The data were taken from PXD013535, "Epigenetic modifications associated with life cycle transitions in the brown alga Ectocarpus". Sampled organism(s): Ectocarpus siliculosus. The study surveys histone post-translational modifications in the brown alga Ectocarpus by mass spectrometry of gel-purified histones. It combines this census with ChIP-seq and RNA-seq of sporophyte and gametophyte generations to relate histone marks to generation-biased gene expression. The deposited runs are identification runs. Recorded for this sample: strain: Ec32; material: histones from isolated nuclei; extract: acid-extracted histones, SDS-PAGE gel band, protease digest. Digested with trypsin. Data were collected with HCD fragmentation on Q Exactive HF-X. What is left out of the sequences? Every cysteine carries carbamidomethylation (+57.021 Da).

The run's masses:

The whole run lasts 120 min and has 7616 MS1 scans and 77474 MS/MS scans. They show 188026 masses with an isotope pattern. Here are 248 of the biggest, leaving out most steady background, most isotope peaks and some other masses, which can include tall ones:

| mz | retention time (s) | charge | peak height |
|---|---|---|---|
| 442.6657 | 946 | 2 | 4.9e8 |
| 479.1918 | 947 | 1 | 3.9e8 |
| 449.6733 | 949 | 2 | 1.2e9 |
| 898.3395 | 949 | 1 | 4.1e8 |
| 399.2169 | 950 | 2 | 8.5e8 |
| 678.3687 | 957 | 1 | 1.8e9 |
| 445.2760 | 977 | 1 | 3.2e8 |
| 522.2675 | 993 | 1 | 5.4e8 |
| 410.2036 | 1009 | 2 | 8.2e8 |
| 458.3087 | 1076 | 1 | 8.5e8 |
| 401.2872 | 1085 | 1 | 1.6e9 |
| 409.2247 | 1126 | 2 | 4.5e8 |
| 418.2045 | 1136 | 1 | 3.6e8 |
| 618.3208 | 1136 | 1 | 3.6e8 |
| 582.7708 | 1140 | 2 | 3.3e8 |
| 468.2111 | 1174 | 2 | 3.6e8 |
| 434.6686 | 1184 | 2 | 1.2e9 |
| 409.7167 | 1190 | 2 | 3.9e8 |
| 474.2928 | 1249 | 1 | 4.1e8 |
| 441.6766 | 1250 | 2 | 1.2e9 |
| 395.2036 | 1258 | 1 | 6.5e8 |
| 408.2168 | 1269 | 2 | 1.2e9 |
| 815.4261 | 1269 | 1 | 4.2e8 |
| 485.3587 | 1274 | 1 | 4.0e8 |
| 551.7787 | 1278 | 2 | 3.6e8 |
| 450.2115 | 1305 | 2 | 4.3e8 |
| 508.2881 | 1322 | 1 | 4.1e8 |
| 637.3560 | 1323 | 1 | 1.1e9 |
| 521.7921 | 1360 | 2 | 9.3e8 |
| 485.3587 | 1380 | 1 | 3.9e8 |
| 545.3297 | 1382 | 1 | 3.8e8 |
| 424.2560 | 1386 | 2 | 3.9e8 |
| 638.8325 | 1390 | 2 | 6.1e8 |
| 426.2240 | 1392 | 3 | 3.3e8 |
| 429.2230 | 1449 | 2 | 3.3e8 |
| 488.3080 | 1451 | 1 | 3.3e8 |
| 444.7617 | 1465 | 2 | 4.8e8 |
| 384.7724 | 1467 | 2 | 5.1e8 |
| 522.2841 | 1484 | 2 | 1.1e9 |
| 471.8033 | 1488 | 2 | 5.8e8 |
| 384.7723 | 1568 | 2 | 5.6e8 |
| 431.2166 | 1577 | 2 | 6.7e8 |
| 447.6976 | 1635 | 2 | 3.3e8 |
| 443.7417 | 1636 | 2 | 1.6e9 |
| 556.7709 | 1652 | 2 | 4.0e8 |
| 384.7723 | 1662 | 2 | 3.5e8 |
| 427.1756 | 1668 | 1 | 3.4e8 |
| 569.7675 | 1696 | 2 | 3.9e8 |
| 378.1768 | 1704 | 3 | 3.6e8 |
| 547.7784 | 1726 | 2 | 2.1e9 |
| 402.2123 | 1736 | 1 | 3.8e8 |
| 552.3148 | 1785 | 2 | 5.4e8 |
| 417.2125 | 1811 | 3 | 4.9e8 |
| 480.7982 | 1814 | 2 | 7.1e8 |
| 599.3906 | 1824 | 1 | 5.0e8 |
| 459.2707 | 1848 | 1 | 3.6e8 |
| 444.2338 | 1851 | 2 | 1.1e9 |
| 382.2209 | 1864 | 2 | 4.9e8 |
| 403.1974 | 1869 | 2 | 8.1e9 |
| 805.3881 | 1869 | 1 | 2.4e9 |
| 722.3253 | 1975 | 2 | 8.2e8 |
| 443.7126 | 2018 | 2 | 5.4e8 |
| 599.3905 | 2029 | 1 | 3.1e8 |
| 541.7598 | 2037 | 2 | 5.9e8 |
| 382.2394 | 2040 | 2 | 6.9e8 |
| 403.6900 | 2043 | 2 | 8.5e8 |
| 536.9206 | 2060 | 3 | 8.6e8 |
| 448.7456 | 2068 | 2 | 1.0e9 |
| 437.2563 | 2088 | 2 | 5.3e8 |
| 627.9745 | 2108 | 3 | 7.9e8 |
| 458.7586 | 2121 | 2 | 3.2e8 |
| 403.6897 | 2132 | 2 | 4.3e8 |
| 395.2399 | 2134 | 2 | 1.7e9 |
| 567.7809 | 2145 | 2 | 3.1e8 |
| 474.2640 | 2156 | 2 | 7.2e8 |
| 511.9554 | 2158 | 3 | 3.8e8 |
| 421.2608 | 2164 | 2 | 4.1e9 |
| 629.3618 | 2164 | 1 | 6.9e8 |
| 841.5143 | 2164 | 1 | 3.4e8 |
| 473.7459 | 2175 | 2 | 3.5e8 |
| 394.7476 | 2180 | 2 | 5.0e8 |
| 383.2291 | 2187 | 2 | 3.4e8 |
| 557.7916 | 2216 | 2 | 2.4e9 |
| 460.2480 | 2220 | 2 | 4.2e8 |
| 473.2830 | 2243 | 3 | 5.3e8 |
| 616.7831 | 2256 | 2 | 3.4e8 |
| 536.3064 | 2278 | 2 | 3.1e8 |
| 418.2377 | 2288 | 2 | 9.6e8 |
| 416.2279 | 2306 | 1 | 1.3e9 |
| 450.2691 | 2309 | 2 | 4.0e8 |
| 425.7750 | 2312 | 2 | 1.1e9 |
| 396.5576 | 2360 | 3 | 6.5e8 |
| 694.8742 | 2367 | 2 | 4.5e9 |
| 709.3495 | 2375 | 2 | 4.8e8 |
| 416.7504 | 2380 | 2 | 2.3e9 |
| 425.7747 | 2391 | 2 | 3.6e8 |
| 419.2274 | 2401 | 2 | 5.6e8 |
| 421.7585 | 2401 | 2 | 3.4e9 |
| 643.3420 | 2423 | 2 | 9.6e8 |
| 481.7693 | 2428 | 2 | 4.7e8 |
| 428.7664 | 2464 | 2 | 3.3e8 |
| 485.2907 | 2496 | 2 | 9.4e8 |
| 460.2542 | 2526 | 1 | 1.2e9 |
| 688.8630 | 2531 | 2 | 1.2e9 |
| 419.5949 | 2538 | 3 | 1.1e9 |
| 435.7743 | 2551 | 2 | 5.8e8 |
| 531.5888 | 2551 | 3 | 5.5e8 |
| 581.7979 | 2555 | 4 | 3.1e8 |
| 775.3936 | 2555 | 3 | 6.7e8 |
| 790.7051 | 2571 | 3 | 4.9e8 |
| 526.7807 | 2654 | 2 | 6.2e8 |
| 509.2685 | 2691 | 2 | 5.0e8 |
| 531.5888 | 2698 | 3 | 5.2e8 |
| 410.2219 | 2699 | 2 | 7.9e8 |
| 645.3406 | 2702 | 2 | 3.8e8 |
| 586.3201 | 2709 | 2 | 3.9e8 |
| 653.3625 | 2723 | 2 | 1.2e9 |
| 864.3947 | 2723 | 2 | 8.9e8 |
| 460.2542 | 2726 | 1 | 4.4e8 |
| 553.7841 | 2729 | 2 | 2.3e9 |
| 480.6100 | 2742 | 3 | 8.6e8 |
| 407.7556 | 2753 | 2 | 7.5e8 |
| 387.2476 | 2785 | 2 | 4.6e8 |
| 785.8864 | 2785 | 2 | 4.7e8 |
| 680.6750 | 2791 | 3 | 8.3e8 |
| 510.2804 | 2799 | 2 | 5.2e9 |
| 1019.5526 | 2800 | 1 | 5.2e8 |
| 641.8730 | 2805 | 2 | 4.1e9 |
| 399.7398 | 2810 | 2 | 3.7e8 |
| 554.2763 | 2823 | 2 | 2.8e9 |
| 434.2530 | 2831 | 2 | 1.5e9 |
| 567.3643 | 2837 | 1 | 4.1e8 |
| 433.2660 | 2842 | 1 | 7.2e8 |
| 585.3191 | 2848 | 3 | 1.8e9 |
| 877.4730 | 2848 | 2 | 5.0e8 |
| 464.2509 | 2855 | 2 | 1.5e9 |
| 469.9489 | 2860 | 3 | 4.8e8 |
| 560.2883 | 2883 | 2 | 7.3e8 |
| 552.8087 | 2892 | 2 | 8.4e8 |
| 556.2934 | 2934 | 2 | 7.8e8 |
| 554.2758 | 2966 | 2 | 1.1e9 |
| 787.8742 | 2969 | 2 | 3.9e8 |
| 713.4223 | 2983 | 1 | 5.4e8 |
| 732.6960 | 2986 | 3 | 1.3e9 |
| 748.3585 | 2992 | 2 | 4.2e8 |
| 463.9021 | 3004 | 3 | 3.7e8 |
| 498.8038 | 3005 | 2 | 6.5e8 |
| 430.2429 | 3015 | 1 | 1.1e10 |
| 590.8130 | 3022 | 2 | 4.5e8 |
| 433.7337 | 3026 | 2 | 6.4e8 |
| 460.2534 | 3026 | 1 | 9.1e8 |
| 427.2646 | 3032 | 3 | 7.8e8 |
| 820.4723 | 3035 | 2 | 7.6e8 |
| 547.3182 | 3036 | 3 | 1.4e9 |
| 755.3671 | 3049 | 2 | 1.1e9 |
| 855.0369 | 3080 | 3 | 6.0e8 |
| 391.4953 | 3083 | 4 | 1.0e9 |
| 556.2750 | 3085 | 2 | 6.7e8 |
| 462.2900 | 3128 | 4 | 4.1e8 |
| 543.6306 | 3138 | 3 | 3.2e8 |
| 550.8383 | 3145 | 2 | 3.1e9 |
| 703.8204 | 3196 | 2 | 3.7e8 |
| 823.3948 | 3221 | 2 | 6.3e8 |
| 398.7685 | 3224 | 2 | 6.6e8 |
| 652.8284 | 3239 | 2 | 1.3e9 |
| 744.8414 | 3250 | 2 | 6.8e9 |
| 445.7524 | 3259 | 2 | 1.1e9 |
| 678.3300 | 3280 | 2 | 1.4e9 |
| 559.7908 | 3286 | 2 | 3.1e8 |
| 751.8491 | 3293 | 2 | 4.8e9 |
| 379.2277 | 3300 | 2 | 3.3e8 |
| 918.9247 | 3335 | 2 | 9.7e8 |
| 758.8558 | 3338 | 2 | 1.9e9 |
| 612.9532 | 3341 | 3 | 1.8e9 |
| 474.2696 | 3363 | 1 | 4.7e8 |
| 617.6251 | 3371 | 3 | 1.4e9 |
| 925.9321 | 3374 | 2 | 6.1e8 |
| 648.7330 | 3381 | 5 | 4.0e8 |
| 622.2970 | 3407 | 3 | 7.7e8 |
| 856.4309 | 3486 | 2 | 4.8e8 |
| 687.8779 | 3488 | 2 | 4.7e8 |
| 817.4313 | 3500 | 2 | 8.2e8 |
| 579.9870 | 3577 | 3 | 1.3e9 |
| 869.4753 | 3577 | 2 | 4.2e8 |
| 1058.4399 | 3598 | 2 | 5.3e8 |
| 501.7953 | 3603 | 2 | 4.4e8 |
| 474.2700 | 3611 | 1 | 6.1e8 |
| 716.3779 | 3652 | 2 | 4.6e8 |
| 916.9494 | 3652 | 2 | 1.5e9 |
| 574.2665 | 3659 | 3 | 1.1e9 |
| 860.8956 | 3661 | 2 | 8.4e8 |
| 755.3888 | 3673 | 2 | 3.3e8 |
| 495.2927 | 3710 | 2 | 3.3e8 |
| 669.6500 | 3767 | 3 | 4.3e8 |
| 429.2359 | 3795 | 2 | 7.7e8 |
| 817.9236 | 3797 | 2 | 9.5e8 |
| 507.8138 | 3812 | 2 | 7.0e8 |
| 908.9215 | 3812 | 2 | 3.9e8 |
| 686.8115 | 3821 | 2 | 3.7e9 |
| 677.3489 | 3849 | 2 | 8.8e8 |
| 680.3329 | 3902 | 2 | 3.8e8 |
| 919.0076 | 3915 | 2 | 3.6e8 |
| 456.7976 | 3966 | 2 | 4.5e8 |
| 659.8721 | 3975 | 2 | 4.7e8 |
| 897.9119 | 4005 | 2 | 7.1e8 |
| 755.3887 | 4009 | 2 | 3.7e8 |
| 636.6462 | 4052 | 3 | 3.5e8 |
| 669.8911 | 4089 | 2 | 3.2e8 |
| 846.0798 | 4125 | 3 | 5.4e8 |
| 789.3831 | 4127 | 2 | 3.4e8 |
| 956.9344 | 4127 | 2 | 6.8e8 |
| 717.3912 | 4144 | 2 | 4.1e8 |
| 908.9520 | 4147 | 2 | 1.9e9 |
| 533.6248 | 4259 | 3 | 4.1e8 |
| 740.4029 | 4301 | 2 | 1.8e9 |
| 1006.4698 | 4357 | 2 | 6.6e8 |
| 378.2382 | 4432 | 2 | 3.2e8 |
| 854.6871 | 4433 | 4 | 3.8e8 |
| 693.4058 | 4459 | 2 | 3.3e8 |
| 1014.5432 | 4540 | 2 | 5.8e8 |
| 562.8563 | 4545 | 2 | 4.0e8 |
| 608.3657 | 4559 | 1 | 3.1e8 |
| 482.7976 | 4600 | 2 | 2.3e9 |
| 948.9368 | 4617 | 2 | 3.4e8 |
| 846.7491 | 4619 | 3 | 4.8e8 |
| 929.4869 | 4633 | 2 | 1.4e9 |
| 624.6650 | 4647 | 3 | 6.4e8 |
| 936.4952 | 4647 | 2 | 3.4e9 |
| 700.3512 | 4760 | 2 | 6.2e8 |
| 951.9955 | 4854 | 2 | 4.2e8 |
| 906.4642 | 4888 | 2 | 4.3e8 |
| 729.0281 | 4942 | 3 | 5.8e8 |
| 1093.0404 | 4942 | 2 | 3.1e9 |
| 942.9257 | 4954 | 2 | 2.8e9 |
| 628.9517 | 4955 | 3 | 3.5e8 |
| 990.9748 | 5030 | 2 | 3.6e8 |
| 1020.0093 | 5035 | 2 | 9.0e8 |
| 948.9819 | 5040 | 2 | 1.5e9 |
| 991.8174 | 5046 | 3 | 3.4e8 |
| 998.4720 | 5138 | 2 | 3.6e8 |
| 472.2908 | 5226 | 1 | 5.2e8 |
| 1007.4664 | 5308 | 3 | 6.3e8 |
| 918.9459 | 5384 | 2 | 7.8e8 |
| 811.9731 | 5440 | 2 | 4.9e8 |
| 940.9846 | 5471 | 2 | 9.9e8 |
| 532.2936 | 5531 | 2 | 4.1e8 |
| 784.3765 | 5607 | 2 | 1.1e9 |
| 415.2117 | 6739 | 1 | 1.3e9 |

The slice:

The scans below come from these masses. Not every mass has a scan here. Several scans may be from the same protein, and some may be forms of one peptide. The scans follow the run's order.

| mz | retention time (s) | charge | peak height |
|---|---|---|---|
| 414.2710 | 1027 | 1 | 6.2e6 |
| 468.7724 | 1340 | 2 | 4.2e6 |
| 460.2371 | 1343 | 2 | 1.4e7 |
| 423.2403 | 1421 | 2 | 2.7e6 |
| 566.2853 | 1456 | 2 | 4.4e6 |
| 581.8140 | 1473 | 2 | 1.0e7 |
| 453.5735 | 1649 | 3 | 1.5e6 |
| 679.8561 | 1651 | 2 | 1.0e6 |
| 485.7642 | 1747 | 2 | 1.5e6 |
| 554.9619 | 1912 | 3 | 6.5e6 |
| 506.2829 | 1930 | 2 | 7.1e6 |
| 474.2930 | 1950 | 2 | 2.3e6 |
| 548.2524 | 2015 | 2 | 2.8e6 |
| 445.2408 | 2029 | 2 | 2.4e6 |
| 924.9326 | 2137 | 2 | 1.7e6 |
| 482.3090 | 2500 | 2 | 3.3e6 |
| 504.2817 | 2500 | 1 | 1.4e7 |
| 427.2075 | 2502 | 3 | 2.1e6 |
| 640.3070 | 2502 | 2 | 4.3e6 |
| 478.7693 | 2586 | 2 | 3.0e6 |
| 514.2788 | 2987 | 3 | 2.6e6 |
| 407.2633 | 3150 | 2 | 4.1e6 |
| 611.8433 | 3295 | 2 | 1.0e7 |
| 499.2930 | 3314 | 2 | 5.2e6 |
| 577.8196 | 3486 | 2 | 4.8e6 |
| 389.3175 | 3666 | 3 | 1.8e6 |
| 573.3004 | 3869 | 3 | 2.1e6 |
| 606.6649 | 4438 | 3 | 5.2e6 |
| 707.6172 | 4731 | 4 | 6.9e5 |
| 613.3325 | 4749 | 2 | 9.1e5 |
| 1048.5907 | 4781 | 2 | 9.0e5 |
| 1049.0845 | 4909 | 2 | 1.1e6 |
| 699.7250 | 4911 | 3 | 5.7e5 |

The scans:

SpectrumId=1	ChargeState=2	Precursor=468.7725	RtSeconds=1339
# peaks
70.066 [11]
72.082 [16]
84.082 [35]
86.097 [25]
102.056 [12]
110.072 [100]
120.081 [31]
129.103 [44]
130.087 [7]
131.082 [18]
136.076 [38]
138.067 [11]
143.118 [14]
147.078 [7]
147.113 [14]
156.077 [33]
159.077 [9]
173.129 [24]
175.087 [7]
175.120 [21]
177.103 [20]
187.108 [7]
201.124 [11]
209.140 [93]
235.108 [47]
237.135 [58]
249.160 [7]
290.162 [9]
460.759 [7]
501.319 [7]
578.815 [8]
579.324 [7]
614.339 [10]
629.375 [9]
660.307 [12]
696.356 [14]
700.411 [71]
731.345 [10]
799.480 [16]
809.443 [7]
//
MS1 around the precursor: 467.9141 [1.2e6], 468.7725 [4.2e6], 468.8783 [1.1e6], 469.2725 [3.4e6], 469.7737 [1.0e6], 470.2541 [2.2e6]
Sequence: HVAQLAAAR, probability 99%
From: AMP-dependent synthetase/ligase domain-containing protein (Esi_0048_0008, D7G2J8)
Peaks accounted for: 175.120 -> y1, 501.319 -> y5, 629.375 -> y6, 700.411 -> y7, 799.480 -> y8, 237.135 -> b2, 290.162 -> b3-18, 209.140 -> a2, 72.082 -> immonium V, 86.097 -> immonium L/I, 110.072 -> immonium H

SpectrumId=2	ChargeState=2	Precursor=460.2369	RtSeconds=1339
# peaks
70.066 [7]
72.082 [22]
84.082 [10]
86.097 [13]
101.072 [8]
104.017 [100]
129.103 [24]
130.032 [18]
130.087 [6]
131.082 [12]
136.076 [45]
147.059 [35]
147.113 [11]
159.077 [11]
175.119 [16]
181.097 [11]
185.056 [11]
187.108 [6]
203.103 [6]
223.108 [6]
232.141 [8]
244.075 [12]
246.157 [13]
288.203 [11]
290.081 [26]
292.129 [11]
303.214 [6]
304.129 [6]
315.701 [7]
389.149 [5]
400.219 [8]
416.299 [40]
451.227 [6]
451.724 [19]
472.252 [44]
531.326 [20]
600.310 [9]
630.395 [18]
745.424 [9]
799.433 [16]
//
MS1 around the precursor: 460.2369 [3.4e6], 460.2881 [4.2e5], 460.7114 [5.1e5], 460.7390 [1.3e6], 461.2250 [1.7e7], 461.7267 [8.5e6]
Sequence: no reliable match

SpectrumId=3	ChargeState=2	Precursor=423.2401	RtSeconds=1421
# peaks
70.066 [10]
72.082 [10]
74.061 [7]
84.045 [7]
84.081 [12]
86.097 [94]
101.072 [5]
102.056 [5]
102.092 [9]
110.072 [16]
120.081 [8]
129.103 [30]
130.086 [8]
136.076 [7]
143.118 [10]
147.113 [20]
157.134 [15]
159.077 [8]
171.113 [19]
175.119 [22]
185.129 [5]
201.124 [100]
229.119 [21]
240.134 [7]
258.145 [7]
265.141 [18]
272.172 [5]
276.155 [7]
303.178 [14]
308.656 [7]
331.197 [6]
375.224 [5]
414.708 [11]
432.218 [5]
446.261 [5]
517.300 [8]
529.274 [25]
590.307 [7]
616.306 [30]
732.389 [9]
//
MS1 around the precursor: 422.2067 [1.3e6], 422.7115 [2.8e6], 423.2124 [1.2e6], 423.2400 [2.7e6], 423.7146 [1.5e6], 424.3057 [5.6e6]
Sequence: LGSAAAVEK, probability 99%
From: AMP-dependent synthetase/ligase domain-containing protein (Esi_0048_0008, D7G2J8)
Peaks accounted for: 147.113 -> y1, 276.155 -> y2, 375.224 -> y3, 446.261 -> y4, 517.300 -> y5, 732.389 -> y8, 171.113 -> b2, 258.145 -> b3, 129.103 -> y1-18, 130.086 -> y1-17, 240.134 -> b3-18, 143.118 -> a2, 72.082 -> immonium V, 84.045 -> immonium E-18, 84.081 -> immonium K-17, 86.097 -> immonium L/I, 102.056 -> immonium E

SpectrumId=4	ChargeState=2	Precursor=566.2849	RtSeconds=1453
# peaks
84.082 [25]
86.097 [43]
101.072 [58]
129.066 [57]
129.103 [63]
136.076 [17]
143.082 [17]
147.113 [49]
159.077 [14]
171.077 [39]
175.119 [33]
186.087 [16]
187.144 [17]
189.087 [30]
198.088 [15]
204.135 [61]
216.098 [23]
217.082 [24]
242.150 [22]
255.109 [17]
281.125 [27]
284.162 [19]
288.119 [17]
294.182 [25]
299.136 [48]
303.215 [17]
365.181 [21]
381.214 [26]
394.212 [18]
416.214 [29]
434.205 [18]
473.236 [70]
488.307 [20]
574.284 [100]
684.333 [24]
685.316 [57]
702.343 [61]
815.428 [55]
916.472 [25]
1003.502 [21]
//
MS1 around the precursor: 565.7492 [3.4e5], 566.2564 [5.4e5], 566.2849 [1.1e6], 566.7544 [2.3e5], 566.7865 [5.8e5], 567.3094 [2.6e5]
Sequence: GASTLQTGPDGK, probability 99%
From: Uncharacterized protein (Esi_0021_0023, D7FR29)
Peaks accounted for: 147.113 -> y1, 204.135 -> y2, 416.214 -> y4, 473.236 -> y5, 574.284 -> y6, 702.343 -> y7, 815.428 -> y8, 916.472 -> y9, 1003.502 -> y10, 129.066 -> b2, 216.098 -> b3, 129.103 -> y1-18, 684.333 -> y7-18, 685.316 -> y7-17, 198.088 -> b3-18, 299.136 -> b4-18, 101.072 -> a2, 159.077 -> int. AS, 171.077 -> int. ST-18, 189.087 -> int. ST, 242.150 -> int. LQ, 84.082 -> immonium K-17, 86.097 -> immonium L/I

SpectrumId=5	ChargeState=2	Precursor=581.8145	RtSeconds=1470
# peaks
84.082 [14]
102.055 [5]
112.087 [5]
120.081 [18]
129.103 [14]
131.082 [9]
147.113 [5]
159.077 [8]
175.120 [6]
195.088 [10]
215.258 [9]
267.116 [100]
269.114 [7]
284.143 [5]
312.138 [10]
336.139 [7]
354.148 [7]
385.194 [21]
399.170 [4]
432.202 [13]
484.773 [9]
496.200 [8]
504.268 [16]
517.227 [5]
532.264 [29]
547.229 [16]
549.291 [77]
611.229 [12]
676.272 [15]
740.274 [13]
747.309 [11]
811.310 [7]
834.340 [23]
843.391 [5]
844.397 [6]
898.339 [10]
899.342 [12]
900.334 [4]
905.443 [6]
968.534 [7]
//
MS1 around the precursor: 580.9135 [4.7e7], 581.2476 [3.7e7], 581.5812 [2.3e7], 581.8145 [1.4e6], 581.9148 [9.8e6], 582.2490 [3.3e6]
Sequence: GHPPVLASEGAK, probability 30%
From: Small nuclear ribonucleoprotein Sm D3 (SmD3, D7FT20), if the peptide is right
Peaks accounted for: 147.113 -> y1, 968.534 -> y10, 484.773 -> y10^2, 195.088 -> b2, 129.103 -> y1-18, 84.082 -> immonium K-17, 102.055 -> immonium E

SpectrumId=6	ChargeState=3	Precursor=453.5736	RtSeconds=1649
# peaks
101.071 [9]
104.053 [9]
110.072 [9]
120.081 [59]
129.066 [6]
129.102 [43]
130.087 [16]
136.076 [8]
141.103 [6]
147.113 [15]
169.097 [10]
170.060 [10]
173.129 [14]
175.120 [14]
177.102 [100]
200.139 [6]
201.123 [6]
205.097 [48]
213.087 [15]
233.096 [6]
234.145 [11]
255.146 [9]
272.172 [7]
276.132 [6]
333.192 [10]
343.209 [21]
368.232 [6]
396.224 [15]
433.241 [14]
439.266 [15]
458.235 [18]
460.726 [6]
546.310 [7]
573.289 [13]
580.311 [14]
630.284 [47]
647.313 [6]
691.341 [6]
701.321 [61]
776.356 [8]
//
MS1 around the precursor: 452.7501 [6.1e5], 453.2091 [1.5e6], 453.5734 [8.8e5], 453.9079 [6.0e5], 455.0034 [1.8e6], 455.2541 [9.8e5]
Sequence: AKAPAPDQFAQSK, probability 99%
From: Uncharacterized protein (Esi_0021_0044, D7FR40)
Peaks accounted for: 147.113 -> y1, 234.145 -> y2, 433.241 -> y4, 580.311 -> y5, 460.726 -> y8^2, 200.139 -> b2, 368.232 -> b4, 439.266 -> b5, 129.102 -> y1-18, 130.087 -> y1-17, 691.341 -> y6-17, 101.071 -> immonium Q, 120.081 -> immonium F

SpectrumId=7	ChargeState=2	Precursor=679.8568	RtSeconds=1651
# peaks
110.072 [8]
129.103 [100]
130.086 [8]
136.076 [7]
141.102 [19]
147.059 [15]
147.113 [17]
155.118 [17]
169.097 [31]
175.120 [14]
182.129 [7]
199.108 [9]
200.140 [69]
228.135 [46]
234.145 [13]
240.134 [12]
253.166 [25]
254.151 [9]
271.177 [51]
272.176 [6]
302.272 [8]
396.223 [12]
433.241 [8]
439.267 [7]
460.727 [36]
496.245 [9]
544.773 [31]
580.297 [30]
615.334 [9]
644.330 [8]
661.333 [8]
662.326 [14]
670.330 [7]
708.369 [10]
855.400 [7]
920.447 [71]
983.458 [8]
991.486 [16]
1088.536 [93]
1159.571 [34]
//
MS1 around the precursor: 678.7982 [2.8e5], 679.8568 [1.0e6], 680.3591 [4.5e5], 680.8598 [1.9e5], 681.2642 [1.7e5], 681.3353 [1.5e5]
The same neutral mass as scan 6, at another charge and at about the same time. The peaks in common include scan 6's b2, b5, y1, y2, y4 and y8^2.
Sequence: AKAPAPDQFAQSK, probability 99%
From: Uncharacterized protein (Esi_0021_0044, D7FR40)
Peaks accounted for: 147.113 -> y1, 234.145 -> y2, 433.241 -> y4, 708.369 -> y6, 920.447 -> y8, 460.727 -> y8^2, 991.486 -> y9, 496.245 -> y9^2, 1088.536 -> y10, 544.773 -> y10^2, 1159.571 -> y11, 580.297 -> y11^2, 200.140 -> b2, 271.177 -> b3, 439.267 -> b5, 129.103 -> y1-18, 130.086 -> y1-17, 182.129 -> b2-18, 253.166 -> b3-18, 254.151 -> b3-17, 141.102 -> int. AP-28, 169.097 -> int. AP, 240.134 -> int. APA

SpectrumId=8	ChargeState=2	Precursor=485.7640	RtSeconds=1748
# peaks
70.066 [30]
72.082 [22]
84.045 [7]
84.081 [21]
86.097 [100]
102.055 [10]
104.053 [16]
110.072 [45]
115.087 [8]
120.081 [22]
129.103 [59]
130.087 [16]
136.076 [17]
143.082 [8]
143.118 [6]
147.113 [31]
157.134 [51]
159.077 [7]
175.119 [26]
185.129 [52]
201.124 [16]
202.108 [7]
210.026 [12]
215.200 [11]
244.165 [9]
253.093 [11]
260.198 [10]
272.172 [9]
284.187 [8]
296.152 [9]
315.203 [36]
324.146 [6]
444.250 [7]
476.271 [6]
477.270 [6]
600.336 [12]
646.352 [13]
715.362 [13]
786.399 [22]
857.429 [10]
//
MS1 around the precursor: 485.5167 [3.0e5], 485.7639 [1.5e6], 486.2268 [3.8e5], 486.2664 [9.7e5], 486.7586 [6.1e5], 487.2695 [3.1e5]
Sequence: LAADGVEPAK, probability 99%
From: Uncharacterized protein (Esi_0021_0023, D7FR29)
Peaks accounted for: 147.113 -> y1, 315.203 -> y3, 444.250 -> y4, 600.336 -> y6, 715.362 -> y7, 786.399 -> y8, 857.429 -> y9, 185.129 -> b2, 129.103 -> y1-18, 130.087 -> y1-17, 201.124 -> y2-17, 157.134 -> a2, 115.087 -> int. AA-28, 143.082 -> int. AA, 70.066 -> immonium P, 72.082 -> immonium V, 84.045 -> immonium E-18, 84.081 -> immonium K-17, 86.097 -> immonium L/I, 102.055 -> immonium E

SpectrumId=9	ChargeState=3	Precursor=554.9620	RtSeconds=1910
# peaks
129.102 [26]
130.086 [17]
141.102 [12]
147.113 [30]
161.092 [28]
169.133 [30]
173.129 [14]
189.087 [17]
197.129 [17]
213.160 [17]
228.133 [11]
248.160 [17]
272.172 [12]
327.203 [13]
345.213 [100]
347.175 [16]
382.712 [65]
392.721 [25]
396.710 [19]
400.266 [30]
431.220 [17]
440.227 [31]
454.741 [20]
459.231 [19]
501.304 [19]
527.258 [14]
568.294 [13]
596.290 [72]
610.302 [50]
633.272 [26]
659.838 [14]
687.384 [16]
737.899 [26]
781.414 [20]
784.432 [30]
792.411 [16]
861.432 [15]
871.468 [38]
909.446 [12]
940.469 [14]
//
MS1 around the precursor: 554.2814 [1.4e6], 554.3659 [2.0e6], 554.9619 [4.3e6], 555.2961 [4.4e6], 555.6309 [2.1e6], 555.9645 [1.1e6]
Sequence: no confident match

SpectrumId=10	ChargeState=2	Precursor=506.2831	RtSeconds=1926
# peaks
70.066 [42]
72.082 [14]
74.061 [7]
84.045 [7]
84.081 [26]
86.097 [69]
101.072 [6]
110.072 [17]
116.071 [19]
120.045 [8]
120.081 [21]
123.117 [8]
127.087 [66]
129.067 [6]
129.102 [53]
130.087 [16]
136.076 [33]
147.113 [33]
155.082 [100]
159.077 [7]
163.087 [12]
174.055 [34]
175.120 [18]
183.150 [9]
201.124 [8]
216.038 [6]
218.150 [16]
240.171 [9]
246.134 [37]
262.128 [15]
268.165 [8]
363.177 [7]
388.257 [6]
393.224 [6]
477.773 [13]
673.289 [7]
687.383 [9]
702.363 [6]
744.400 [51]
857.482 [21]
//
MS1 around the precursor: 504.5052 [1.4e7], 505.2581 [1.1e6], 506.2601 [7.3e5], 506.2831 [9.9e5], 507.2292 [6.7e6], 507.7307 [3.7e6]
Sequence: GPLGNNAGLAK, probability 99%
From: Uncharacterized protein (Esi_0021_0023, D7FR29)
Peaks accounted for: 147.113 -> y1, 218.150 -> y2, 388.257 -> y4, 687.383 -> y7, 744.400 -> y8, 857.482 -> y9, 477.773 -> y10^2, 155.082 -> b2, 268.165 -> b3, 129.102 -> y1-18, 130.087 -> y1-17, 201.124 -> y2-17, 127.087 -> a2, 240.171 -> a3, 101.072 -> int. AG-28, 129.067 -> int. AG, 70.066 -> immonium P, 84.081 -> immonium K-17, 86.097 -> immonium L/I

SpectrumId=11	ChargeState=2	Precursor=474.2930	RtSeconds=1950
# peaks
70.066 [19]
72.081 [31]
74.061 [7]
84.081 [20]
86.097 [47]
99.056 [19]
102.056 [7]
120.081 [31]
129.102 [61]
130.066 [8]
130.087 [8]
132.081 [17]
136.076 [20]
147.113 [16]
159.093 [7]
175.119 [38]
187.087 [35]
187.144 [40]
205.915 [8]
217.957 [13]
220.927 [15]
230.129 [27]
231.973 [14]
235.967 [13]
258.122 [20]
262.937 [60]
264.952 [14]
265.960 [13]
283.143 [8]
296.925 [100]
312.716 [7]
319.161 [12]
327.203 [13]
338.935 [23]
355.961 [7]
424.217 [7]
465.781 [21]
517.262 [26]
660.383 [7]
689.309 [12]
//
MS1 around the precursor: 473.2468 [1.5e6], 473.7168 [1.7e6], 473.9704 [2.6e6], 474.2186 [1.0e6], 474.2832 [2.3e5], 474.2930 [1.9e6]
Sequence: RALGYVIR, probability 90%
From: Uncharacterized protein (Esi_0021_0023, D7FR29)
Peaks accounted for: 175.119 -> y1, 660.383 -> b6, 465.781 -> prec-17^2, 72.081 -> immonium V, 86.097 -> immonium L/I, 136.076 -> immonium Y

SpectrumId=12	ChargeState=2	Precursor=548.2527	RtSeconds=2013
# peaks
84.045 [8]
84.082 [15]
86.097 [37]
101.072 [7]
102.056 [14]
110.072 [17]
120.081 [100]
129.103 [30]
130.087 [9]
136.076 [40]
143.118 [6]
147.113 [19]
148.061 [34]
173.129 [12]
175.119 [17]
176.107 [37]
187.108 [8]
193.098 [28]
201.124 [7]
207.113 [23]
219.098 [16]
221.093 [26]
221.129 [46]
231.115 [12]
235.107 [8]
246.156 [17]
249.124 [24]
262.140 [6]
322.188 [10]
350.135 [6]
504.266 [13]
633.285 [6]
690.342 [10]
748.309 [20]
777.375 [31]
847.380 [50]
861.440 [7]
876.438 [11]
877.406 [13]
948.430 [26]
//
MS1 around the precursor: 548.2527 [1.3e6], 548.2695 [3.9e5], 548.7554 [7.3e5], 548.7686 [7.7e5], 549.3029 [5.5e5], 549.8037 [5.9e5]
Sequence: no peptide assigned

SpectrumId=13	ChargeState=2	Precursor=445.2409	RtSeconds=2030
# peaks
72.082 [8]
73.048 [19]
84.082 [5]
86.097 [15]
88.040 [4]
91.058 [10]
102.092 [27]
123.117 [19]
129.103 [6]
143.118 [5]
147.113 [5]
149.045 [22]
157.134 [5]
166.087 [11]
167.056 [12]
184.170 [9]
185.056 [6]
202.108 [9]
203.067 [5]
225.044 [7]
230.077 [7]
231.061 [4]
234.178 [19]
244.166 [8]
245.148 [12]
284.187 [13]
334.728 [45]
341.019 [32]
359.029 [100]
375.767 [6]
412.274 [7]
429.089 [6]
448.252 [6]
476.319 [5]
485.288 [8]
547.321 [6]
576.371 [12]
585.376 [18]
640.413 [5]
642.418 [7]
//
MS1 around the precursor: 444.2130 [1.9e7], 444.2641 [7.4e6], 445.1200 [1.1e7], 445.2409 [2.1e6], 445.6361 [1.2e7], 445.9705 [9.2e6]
Sequence: NDLVSSVR, probability 70%
From: Myosin D (Esi_0009_0126, D8LTS1), if the peptide is right
Peaks accounted for: 448.252 -> y4, 547.321 -> y5, 230.077 -> b2, 72.082 -> immonium V, 86.097 -> immonium L/I, 88.040 -> immonium D

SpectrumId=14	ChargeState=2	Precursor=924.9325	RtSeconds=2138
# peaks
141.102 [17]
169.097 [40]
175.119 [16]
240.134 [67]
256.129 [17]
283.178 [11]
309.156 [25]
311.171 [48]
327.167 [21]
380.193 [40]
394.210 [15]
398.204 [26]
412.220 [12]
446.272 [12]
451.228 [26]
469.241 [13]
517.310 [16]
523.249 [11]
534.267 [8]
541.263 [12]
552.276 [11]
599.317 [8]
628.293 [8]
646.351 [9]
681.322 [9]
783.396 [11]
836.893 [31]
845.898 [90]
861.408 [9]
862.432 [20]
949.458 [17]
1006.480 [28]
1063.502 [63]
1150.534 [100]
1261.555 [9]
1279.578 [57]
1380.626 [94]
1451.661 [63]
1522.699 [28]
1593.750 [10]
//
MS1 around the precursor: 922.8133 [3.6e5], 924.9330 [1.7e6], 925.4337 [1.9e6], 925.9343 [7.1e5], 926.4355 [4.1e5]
Sequence: SAPAAATESGGSSEEASALR, probability 99%
From: Myosin D (Esi_0009_0126, D8LTS1)
Peaks accounted for: 175.119 -> y1, 446.272 -> y4, 517.310 -> y5, 646.351 -> y6, 862.432 -> y8, 949.458 -> y9, 1006.480 -> y10, 1063.502 -> y11, 1150.534 -> y12, 1279.578 -> y13, 1380.626 -> y14, 1451.661 -> y15, 1522.699 -> y16, 1593.750 -> y17, 845.898 -> y18^2, 256.129 -> b3, 327.167 -> b4, 398.204 -> b5, 469.241 -> b6, 523.249 -> y11-18^2, 1261.555 -> y13-18, 836.893 -> y18-18^2, 309.156 -> b4-18, 380.193 -> b5-18, 451.228 -> b6-18, 552.276 -> b7-18, 681.322 -> b8-18, 141.102 -> int. AP-28, 169.097 -> int. AP, 240.134 -> int. APA, 311.171 -> int. APAA, 412.220 -> int. PAAAT, 541.263 -> int. PAAATE

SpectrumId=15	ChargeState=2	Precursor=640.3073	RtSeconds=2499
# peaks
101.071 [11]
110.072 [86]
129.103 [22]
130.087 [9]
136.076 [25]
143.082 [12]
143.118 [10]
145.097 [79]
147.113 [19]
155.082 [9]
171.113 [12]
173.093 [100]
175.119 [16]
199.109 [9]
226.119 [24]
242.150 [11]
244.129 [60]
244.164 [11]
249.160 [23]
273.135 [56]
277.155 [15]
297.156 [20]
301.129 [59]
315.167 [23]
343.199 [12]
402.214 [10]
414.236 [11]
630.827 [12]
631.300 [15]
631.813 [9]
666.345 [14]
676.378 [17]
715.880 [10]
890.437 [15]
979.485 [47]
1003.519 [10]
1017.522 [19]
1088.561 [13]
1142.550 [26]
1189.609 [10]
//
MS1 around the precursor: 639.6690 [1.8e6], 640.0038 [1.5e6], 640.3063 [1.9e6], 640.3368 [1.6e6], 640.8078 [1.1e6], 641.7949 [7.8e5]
Sequence: HYSTDSGLPFR, probability 90%
From: AMP-dependent synthetase/ligase domain-containing protein (Esi_0048_0008, D7G2J8)
Peaks accounted for: 175.119 -> y1, 676.378 -> y6, 979.485 -> y9, 1142.550 -> y10, 301.129 -> b2, 402.214 -> y3-17, 273.135 -> a2, 631.300 -> prec-18^2, 110.072 -> immonium H, 136.076 -> immonium Y

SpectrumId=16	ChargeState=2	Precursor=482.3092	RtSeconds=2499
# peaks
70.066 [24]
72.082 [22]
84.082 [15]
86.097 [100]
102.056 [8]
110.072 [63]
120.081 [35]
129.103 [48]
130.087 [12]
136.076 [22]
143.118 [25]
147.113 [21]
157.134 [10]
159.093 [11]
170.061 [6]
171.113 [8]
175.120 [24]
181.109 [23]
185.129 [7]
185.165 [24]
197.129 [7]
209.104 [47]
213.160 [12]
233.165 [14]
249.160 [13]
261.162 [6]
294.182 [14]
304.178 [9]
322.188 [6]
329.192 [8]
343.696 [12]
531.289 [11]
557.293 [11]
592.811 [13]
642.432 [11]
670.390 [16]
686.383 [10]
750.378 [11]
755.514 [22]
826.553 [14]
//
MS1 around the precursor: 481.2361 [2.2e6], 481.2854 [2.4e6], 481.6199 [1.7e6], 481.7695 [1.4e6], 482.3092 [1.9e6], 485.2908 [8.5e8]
Sequence: HALLLIQR, probability 99%
From: Myosin D (Esi_0009_0126, D8LTS1)
Peaks accounted for: 175.120 -> y1, 642.432 -> y5, 755.514 -> y6, 826.553 -> y7, 209.104 -> b2, 322.188 -> b3, 304.178 -> b3-18, 181.109 -> a2, 157.134 -> int. AL-28, 185.129 -> int. AL, 86.097 -> immonium L/I, 110.072 -> immonium H

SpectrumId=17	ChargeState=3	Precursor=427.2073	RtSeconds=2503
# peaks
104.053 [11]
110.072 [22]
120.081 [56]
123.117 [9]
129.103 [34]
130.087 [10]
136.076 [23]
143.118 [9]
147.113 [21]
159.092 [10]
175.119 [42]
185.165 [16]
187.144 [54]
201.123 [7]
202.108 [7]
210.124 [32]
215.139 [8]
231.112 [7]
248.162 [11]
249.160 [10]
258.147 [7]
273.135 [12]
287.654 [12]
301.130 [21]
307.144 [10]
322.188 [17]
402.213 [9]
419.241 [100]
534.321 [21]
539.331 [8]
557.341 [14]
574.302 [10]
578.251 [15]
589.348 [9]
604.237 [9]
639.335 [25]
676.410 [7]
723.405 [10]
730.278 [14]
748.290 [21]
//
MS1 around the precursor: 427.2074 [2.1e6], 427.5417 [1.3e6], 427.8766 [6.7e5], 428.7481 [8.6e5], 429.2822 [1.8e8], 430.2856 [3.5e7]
Sequence: HYSTDSGLPFR, probability 99%
From: AMP-dependent synthetase/ligase domain-containing protein (Esi_0048_0008, D7G2J8)
Peaks accounted for: 175.119 -> y1, 322.188 -> y2, 419.241 -> y3, 210.124 -> y3^2, 589.348 -> y5, 301.130 -> b2, 604.237 -> b5, 748.290 -> b7, 402.213 -> y3-17, 730.278 -> b7-18, 273.135 -> a2, 258.147 -> int. SGL, 110.072 -> immonium H, 120.081 -> immonium F, 136.076 -> immonium Y

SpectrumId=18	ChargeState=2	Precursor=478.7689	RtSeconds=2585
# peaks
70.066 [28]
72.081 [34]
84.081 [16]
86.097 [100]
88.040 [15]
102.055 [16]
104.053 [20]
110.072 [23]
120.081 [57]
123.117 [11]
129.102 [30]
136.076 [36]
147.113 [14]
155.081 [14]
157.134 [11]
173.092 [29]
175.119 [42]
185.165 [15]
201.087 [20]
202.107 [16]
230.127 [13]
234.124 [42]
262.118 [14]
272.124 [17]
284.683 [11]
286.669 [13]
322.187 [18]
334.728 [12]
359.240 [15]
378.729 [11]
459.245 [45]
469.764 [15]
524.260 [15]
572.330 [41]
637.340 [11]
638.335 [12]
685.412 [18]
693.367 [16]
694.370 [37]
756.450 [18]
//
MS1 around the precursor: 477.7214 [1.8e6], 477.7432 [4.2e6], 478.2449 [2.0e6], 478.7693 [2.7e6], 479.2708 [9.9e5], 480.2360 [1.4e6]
Sequence: EAALLHFR, probability 99%
From: AMP-dependent synthetase/ligase domain-containing protein (Esi_0048_0008, D7G2J8)
Peaks accounted for: 175.119 -> y1, 322.187 -> y2, 459.245 -> y3, 572.330 -> y4, 286.669 -> y4^2, 685.412 -> y5, 756.450 -> y6, 378.729 -> y6^2, 201.087 -> b2, 272.124 -> b3, 102.055 -> a1, 173.092 -> a2, 469.764 -> prec-18^2, 86.097 -> immonium L/I, 110.072 -> immonium H, 120.081 -> immonium F

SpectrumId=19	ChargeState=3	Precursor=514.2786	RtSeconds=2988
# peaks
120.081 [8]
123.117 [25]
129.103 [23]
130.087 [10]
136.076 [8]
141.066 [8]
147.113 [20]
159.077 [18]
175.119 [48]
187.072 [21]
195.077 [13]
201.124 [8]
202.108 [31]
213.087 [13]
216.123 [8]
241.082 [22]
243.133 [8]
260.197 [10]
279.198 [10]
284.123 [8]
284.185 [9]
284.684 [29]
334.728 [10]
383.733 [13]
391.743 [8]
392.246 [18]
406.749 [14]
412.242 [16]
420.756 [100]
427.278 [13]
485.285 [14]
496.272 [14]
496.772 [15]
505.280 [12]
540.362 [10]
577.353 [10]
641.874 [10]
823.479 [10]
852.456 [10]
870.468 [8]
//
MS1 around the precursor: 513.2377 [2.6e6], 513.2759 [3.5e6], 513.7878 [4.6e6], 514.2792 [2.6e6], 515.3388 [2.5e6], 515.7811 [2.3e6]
Sequence: EEEEGEIRPLVLK, probability 90%
From: Uncharacterized protein (Esi_0021_0044, D7FR40)
Peaks accounted for: 147.113 -> y1, 260.197 -> y2, 577.353 -> y10^2, 641.874 -> y11^2, 129.103 -> y1-18, 130.087 -> y1-17, 241.082 -> b2-18

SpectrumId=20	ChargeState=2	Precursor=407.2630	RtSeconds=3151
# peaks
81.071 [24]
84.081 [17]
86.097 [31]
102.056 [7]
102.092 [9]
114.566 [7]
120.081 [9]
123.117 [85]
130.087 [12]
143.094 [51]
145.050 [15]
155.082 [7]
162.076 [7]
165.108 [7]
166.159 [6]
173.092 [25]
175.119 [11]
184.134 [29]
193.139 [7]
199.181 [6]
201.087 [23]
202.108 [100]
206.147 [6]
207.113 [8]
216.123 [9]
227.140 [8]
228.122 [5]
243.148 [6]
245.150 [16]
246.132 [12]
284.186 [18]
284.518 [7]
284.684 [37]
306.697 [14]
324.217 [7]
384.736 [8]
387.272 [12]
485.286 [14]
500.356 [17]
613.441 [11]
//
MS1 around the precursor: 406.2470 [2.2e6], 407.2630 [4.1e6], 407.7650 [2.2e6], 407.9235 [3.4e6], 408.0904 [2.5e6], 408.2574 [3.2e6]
Sequence: AEILVLR, probability 95%
From: Myosin D (Esi_0009_0126, D8LTS1)
Peaks accounted for: 175.119 -> y1, 387.272 -> y3, 500.356 -> y4, 613.441 -> y5, 201.087 -> b2, 173.092 -> a2, 86.097 -> immonium L/I, 102.056 -> immonium E

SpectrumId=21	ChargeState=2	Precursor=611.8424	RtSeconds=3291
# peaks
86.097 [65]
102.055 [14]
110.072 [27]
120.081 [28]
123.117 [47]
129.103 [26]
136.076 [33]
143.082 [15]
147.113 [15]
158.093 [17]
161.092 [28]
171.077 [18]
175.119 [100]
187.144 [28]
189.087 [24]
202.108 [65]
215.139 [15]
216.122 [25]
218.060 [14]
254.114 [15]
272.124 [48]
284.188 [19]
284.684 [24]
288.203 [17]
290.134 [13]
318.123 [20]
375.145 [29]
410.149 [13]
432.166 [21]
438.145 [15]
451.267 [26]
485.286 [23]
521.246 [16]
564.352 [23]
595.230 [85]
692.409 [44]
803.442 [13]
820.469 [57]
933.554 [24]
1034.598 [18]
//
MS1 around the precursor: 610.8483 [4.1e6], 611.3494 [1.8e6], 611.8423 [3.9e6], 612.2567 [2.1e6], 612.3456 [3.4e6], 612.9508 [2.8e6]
Sequence: TSTLQQLYIR, probability 99%
From: Small nuclear ribonucleoprotein Sm D3 (SmD3, D7FT20)
Peaks accounted for: 175.119 -> y1, 288.203 -> y2, 451.267 -> y3, 564.352 -> y4, 692.409 -> y5, 820.469 -> y6, 933.554 -> y7, 1034.598 -> y8, 189.087 -> b2, 290.134 -> b3, 158.093 -> y1-17, 803.442 -> y6-17, 171.077 -> b2-18, 272.124 -> b3-18, 161.092 -> a2, 187.144 -> int. TL-28, 215.139 -> int. TL, 86.097 -> immonium L/I, 136.076 -> immonium Y

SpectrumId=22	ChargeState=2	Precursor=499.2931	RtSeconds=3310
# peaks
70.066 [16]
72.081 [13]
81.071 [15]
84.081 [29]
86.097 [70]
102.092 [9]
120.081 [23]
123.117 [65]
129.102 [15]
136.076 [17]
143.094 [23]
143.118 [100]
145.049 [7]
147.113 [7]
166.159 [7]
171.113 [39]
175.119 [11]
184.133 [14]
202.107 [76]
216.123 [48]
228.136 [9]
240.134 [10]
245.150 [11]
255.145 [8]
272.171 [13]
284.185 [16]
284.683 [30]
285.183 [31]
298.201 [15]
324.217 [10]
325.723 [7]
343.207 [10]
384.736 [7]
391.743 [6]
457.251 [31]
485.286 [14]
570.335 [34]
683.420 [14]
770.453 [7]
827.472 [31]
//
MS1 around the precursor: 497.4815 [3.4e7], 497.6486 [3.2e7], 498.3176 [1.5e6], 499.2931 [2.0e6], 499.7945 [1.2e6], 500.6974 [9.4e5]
Sequence: GLGSLLNAPR, probability 99%
From: Uncharacterized protein (Esi_0021_0023, D7FR29)
Peaks accounted for: 175.119 -> y1, 272.171 -> y2, 343.207 -> y3, 457.251 -> y4, 570.335 -> y5, 683.420 -> y6, 770.453 -> y7, 827.472 -> y8, 171.113 -> b2, 228.136 -> b3, 255.145 -> y2-17, 143.118 -> a2, 70.066 -> immonium P, 86.097 -> immonium L/I

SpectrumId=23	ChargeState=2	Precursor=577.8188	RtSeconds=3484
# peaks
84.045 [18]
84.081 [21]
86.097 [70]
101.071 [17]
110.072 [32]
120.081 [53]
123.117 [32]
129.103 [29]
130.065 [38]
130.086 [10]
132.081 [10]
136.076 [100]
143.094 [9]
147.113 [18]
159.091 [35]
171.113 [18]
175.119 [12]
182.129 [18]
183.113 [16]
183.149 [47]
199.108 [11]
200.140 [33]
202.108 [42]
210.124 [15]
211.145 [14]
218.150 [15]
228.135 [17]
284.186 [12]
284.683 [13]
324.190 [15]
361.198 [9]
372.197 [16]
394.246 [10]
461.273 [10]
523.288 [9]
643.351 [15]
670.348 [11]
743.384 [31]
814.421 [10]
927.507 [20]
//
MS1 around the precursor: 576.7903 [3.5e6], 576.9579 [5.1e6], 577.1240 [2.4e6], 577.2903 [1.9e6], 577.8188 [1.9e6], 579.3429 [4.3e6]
Sequence: QVLAPGVEWR, probability 99%
From: Uncharacterized protein (Esi_0021_0023, D7FR29)
Peaks accounted for: 175.119 -> y1, 361.198 -> y2, 743.384 -> y6, 372.197 -> y6^2, 814.421 -> y7, 927.507 -> y8, 228.135 -> b2, 210.124 -> b2-18, 324.190 -> b3-17, 394.246 -> b4-18, 101.071 -> a1, 200.140 -> a2, 84.045 -> immonium E-18, 86.097 -> immonium L/I, 159.091 -> immonium W

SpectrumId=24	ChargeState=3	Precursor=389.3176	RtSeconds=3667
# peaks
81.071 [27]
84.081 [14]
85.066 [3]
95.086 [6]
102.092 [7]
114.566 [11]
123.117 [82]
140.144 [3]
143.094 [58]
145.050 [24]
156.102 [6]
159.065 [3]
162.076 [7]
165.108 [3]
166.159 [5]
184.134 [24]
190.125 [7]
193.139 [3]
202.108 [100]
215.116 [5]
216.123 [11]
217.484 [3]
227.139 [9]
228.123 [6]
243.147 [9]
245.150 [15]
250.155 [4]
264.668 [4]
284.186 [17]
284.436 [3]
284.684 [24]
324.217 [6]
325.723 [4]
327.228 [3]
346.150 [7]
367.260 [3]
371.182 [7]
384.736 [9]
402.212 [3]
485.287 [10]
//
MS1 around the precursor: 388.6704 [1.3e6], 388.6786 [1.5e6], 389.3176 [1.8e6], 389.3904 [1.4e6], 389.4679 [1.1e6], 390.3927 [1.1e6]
Sequence: unidentified

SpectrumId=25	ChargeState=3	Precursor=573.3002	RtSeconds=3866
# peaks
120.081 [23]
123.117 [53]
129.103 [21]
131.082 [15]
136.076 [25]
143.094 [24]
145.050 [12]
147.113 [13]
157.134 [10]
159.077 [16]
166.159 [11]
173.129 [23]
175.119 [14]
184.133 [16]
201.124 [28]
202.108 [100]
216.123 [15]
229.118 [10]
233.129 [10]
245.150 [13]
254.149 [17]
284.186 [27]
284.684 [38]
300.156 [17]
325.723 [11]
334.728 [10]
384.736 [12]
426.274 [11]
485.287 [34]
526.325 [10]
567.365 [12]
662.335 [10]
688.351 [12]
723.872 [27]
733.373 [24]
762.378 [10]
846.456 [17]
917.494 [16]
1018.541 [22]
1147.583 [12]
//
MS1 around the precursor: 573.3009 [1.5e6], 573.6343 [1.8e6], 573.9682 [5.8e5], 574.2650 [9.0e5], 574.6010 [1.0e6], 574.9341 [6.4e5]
Sequence: ASIADLETALAEEKEK, probability 99%
From: Myosin D (Esi_0009_0126, D8LTS1)
Peaks accounted for: 147.113 -> y1, 662.335 -> y5, 733.373 -> y6, 846.456 -> y7, 917.494 -> y8, 1018.541 -> y9, 1147.583 -> y10, 688.351 -> y12^2, 723.872 -> y13^2, 159.077 -> b2, 129.103 -> y1-18, 254.149 -> b3-18, 131.082 -> a2, 300.156 -> int. IAD

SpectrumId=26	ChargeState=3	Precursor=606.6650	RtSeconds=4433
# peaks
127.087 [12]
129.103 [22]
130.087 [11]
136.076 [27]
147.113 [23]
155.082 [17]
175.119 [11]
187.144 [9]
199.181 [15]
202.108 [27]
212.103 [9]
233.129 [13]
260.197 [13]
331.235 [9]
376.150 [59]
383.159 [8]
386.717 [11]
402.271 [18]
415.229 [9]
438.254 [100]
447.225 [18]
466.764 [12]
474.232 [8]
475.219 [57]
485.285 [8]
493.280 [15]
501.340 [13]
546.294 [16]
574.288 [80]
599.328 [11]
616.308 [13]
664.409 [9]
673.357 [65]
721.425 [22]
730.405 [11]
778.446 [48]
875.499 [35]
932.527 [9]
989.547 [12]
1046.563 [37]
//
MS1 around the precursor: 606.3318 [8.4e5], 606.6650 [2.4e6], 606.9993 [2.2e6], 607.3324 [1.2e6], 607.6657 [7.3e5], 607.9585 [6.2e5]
Sequence: no peptide assigned

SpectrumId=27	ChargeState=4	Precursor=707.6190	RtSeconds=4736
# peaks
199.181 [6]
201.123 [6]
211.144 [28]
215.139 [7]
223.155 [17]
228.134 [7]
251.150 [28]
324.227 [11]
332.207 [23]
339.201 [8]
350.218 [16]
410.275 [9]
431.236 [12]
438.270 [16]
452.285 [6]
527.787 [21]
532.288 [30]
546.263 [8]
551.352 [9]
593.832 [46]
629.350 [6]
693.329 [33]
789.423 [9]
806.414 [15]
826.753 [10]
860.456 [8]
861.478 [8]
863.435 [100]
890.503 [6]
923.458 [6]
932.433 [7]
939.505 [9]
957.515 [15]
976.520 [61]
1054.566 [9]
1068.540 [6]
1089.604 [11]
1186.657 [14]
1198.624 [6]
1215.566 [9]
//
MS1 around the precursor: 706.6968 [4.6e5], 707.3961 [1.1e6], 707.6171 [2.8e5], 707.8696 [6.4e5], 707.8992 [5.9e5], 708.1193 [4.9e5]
Sequence: HLVPGFWDIWHQLGSPPAEKPPYR, probability 90%
From: Uncharacterized protein (Esi_0021_0023, D7FR29)
Peaks accounted for: 532.288 -> y4, 789.423 -> y6, 860.456 -> y7, 957.515 -> y8, 1054.566 -> y9, 527.787 -> y9^2, 1198.624 -> y11, 826.753 -> y21^3, 251.150 -> b2, 350.218 -> b3, 939.505 -> y8-18, 332.207 -> b3-18, 806.414 -> b13-18^2, 223.155 -> a2

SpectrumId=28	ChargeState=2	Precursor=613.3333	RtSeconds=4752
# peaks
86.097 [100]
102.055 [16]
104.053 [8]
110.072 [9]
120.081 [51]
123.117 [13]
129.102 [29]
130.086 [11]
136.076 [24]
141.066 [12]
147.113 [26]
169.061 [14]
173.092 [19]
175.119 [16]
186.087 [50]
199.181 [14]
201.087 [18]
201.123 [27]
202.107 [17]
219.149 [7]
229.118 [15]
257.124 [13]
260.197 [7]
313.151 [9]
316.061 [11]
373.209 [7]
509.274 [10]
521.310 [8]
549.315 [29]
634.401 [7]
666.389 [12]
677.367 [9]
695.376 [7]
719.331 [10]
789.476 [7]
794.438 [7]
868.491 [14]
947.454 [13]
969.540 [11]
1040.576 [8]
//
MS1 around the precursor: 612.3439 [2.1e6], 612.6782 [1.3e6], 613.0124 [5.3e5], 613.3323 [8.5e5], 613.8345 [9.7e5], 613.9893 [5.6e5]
Sequence: ANATSFLNFLK, probability 99%
From: Ribosomal protein S3 (rps3, E6ZER7)
Peaks accounted for: 147.113 -> y1, 260.197 -> y2, 521.310 -> y4, 868.491 -> y7, 969.540 -> y8, 1040.576 -> y9, 186.087 -> b2, 257.124 -> b3, 129.102 -> y1-18, 130.086 -> y1-17, 169.061 -> b2-17, 173.092 -> int. AT, 86.097 -> immonium L/I, 120.081 -> immonium F

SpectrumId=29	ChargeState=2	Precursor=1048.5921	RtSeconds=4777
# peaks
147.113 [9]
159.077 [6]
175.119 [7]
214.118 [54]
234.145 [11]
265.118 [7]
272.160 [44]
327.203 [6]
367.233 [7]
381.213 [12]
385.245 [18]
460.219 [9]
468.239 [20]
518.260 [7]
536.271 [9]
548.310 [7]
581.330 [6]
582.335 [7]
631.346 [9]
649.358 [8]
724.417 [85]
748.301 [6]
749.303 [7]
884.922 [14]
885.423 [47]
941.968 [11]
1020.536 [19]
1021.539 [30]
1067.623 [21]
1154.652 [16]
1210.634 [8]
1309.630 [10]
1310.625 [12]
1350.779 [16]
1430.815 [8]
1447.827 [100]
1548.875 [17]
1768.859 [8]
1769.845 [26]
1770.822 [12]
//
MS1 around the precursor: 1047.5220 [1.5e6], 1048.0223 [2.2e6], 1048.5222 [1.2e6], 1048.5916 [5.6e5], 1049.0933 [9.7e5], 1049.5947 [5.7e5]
Sequence: SALLYTPPVSPLAQVNGQIK, probability 90%
From: AMP-dependent synthetase/ligase domain-containing protein (Esi_0048_0008, D7G2J8)
Peaks accounted for: 147.113 -> y1, 1067.623 -> y10, 1154.652 -> y11, 1350.779 -> y13, 1447.827 -> y14, 724.417 -> y14^2, 1548.875 -> y15, 159.077 -> b2, 272.160 -> b3, 385.245 -> b4, 548.310 -> b5, 649.358 -> b6, 367.233 -> b4-18, 631.346 -> b6-18, 265.118 -> int. YT
Apparently also in the isolation window: VNIPSFQCQPNDIISFSK (2+, m/z 1047.52): 214.118 -> b2, 234.145 -> y2, 327.203 -> b3, 381.213 -> y3, 581.330 -> y5, 1020.536 -> y9

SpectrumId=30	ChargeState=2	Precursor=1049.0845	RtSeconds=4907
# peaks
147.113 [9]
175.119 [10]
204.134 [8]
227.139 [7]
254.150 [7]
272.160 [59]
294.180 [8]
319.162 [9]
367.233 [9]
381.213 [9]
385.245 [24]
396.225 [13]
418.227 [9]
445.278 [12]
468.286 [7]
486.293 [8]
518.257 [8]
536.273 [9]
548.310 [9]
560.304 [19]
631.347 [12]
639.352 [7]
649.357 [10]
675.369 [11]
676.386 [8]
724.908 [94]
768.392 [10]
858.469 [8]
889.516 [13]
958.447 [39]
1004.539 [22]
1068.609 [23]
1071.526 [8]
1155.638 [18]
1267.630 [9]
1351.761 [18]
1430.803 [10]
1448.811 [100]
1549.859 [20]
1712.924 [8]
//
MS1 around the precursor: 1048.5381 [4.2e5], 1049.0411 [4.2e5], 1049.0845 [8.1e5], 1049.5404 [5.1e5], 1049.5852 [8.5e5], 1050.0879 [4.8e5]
Against scan 29, this peptide measures about 0.98 Da heavier. The peaks in common include scan 29's b3, b4, b5, b6 and y1. Shifted by that mass, divided by the ion's charge: that scan's y10 to 1068.609, y11 to 1155.638, y13 to 1351.761, y14 to 1448.811, y14^2 to 724.908.
Sequence: SALLYTPPVSPLAQVN[Deamidated]GQIK, probability 99%
From: AMP-dependent synthetase/ligase domain-containing protein (Esi_0048_0008, D7G2J8)
Peaks accounted for: 147.113 -> y1, 445.278 -> y4, 560.304 -> y5, 858.469 -> y8, 1068.609 -> y10, 1155.638 -> y11, 1351.761 -> y13, 676.386 -> y13^2, 1448.811 -> y14, 724.908 -> y14^2, 1549.859 -> y15, 1712.924 -> y16, 272.160 -> b3, 385.245 -> b4, 548.310 -> b5, 649.357 -> b6, 1430.803 -> y14-18, 254.150 -> b3-18, 367.233 -> b4-18, 631.347 -> b6-18, 294.180 -> int. PPV, 381.213 -> int. PPVS

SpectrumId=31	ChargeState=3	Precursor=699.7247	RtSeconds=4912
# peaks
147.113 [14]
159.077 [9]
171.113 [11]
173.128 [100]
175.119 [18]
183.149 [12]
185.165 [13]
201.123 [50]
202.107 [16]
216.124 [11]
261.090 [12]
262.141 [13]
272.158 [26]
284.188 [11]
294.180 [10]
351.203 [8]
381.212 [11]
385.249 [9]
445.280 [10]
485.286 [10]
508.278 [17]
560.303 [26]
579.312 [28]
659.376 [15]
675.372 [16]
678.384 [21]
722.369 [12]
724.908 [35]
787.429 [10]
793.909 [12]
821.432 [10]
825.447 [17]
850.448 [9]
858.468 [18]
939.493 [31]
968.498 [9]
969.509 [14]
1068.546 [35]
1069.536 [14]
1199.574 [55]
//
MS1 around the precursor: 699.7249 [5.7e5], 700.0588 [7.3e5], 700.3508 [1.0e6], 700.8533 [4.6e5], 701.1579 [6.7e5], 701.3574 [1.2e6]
The same neutral mass as scan 30, at another charge and at about the same time. Recurring here: that scan's b3, b4, y1, y4, y5, y8 and y14^2.
Sequence: SALLYTPPVSPLAQVN[Deamidated]GQIK, probability 98%
From: AMP-dependent synthetase/ligase domain-containing protein (Esi_0048_0008, D7G2J8)
Peaks accounted for: 147.113 -> y1, 445.280 -> y4, 560.303 -> y5, 659.376 -> y6, 787.429 -> y7, 858.468 -> y8, 724.908 -> y14^2, 159.077 -> b2, 272.158 -> b3, 385.249 -> b4, 825.447 -> b8-18, 294.180 -> int. PPV, 381.212 -> int. PPVS

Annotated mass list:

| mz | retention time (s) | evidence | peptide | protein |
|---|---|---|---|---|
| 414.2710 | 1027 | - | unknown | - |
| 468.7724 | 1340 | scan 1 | HVAQLAAAR | AMP-dependent synthetase/ligase domain-containing protein (D7G2J8) |
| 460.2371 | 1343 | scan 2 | unknown | - |
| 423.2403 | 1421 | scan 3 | LGSAAAVEK | AMP-dependent synthetase/ligase domain-containing protein (D7G2J8) |
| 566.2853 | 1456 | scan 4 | GASTLQTGPDGK | Uncharacterized protein (D7FR29) |
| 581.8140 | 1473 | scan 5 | GHPPVLASEGAK (only a guess) | SmD3, if the peptide is right |
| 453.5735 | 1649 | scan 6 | AKAPAPDQFAQSK | Uncharacterized protein (D7FR40) |
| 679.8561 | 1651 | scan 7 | AKAPAPDQFAQSK | Uncharacterized protein (D7FR40) |
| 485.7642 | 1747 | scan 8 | LAADGVEPAK | Uncharacterized protein (D7FR29) |
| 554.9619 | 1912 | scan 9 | unknown | - |
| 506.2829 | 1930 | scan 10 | GPLGNNAGLAK | Uncharacterized protein (D7FR29) |
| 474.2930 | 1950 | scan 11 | RALGYVIR | Uncharacterized protein (D7FR29) |
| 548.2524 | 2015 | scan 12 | unknown | - |
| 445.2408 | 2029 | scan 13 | NDLVSSVR (uncertain) | Myosin D (D8LTS1), if the peptide is right |
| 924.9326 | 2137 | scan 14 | SAPAAATESGGSSEEASALR | Myosin D (D8LTS1) |
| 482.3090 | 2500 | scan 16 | HALLLIQR | Myosin D (D8LTS1) |
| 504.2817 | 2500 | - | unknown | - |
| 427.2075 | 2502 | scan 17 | HYSTDSGLPFR | AMP-dependent synthetase/ligase domain-containing protein (D7G2J8) |
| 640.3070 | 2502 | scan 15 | HYSTDSGLPFR | AMP-dependent synthetase/ligase domain-containing protein (D7G2J8) |
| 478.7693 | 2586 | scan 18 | EAALLHFR | AMP-dependent synthetase/ligase domain-containing protein (D7G2J8) |
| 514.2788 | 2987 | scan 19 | EEEEGEIRPLVLK | Uncharacterized protein (D7FR40) |
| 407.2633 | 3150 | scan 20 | AEILVLR | Myosin D (D8LTS1) |
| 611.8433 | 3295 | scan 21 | TSTLQQLYIR | SmD3 |
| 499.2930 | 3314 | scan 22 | GLGSLLNAPR | Uncharacterized protein (D7FR29) |
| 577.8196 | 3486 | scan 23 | QVLAPGVEWR | Uncharacterized protein (D7FR29) |
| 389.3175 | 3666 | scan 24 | unknown | - |
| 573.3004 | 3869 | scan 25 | ASIADLETALAEEKEK | Myosin D (D8LTS1) |
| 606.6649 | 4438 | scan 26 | unknown | - |
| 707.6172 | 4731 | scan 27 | HLVPGFWDIWHQLGSPPAEKPPYR | Uncharacterized protein (D7FR29) |
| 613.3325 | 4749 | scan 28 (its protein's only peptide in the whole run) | ANATSFLNFLK | rps3 (rests on one peptide) |
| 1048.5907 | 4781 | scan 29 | SALLYTPPVSPLAQVNGQIK | AMP-dependent synthetase/ligase domain-containing protein (D7G2J8) |
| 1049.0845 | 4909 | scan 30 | SALLYTPPVSPLAQVN[Deamidated]GQIK | AMP-dependent synthetase/ligase domain-containing protein (D7G2J8) |
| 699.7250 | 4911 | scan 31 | SALLYTPPVSPLAQVN[Deamidated]GQIK | AMP-dependent synthetase/ligase domain-containing protein (D7G2J8) |

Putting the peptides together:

- Scans 1, 3, 15, 17, 18, 29, 30 and 31: 5 peptides of AMP-dependent synthetase/ligase domain-containing protein (Esi_0048_0008, D7G2J8). These scans cover residues 123-131, 143-151, 180-190 and 208-235 of its 283 residues.
- Scans 4, 8, 10, 11, 22, 23 and 27: 7 peptides of Uncharacterized protein (Esi_0021_0023, D7FR29). These scans cover residues 10-30, 37-46, 79-90, 109-132, 136-143 and 297-306 of its 373 residues.
- Scans 6, 7 and 19: 2 peptides of Uncharacterized protein (Esi_0021_0044, D7FR40). These scans cover residues 183-195 and 225-237 of its 284 residues.
- Scans 14, 16, 20 and 25: 4 peptides of Myosin D (Esi_0009_0126, D8LTS1). These scans cover residues 840-847, 976-982, 1100-1115 and 1136-1155 of its 1949 residues. Scan 13 may belong here too.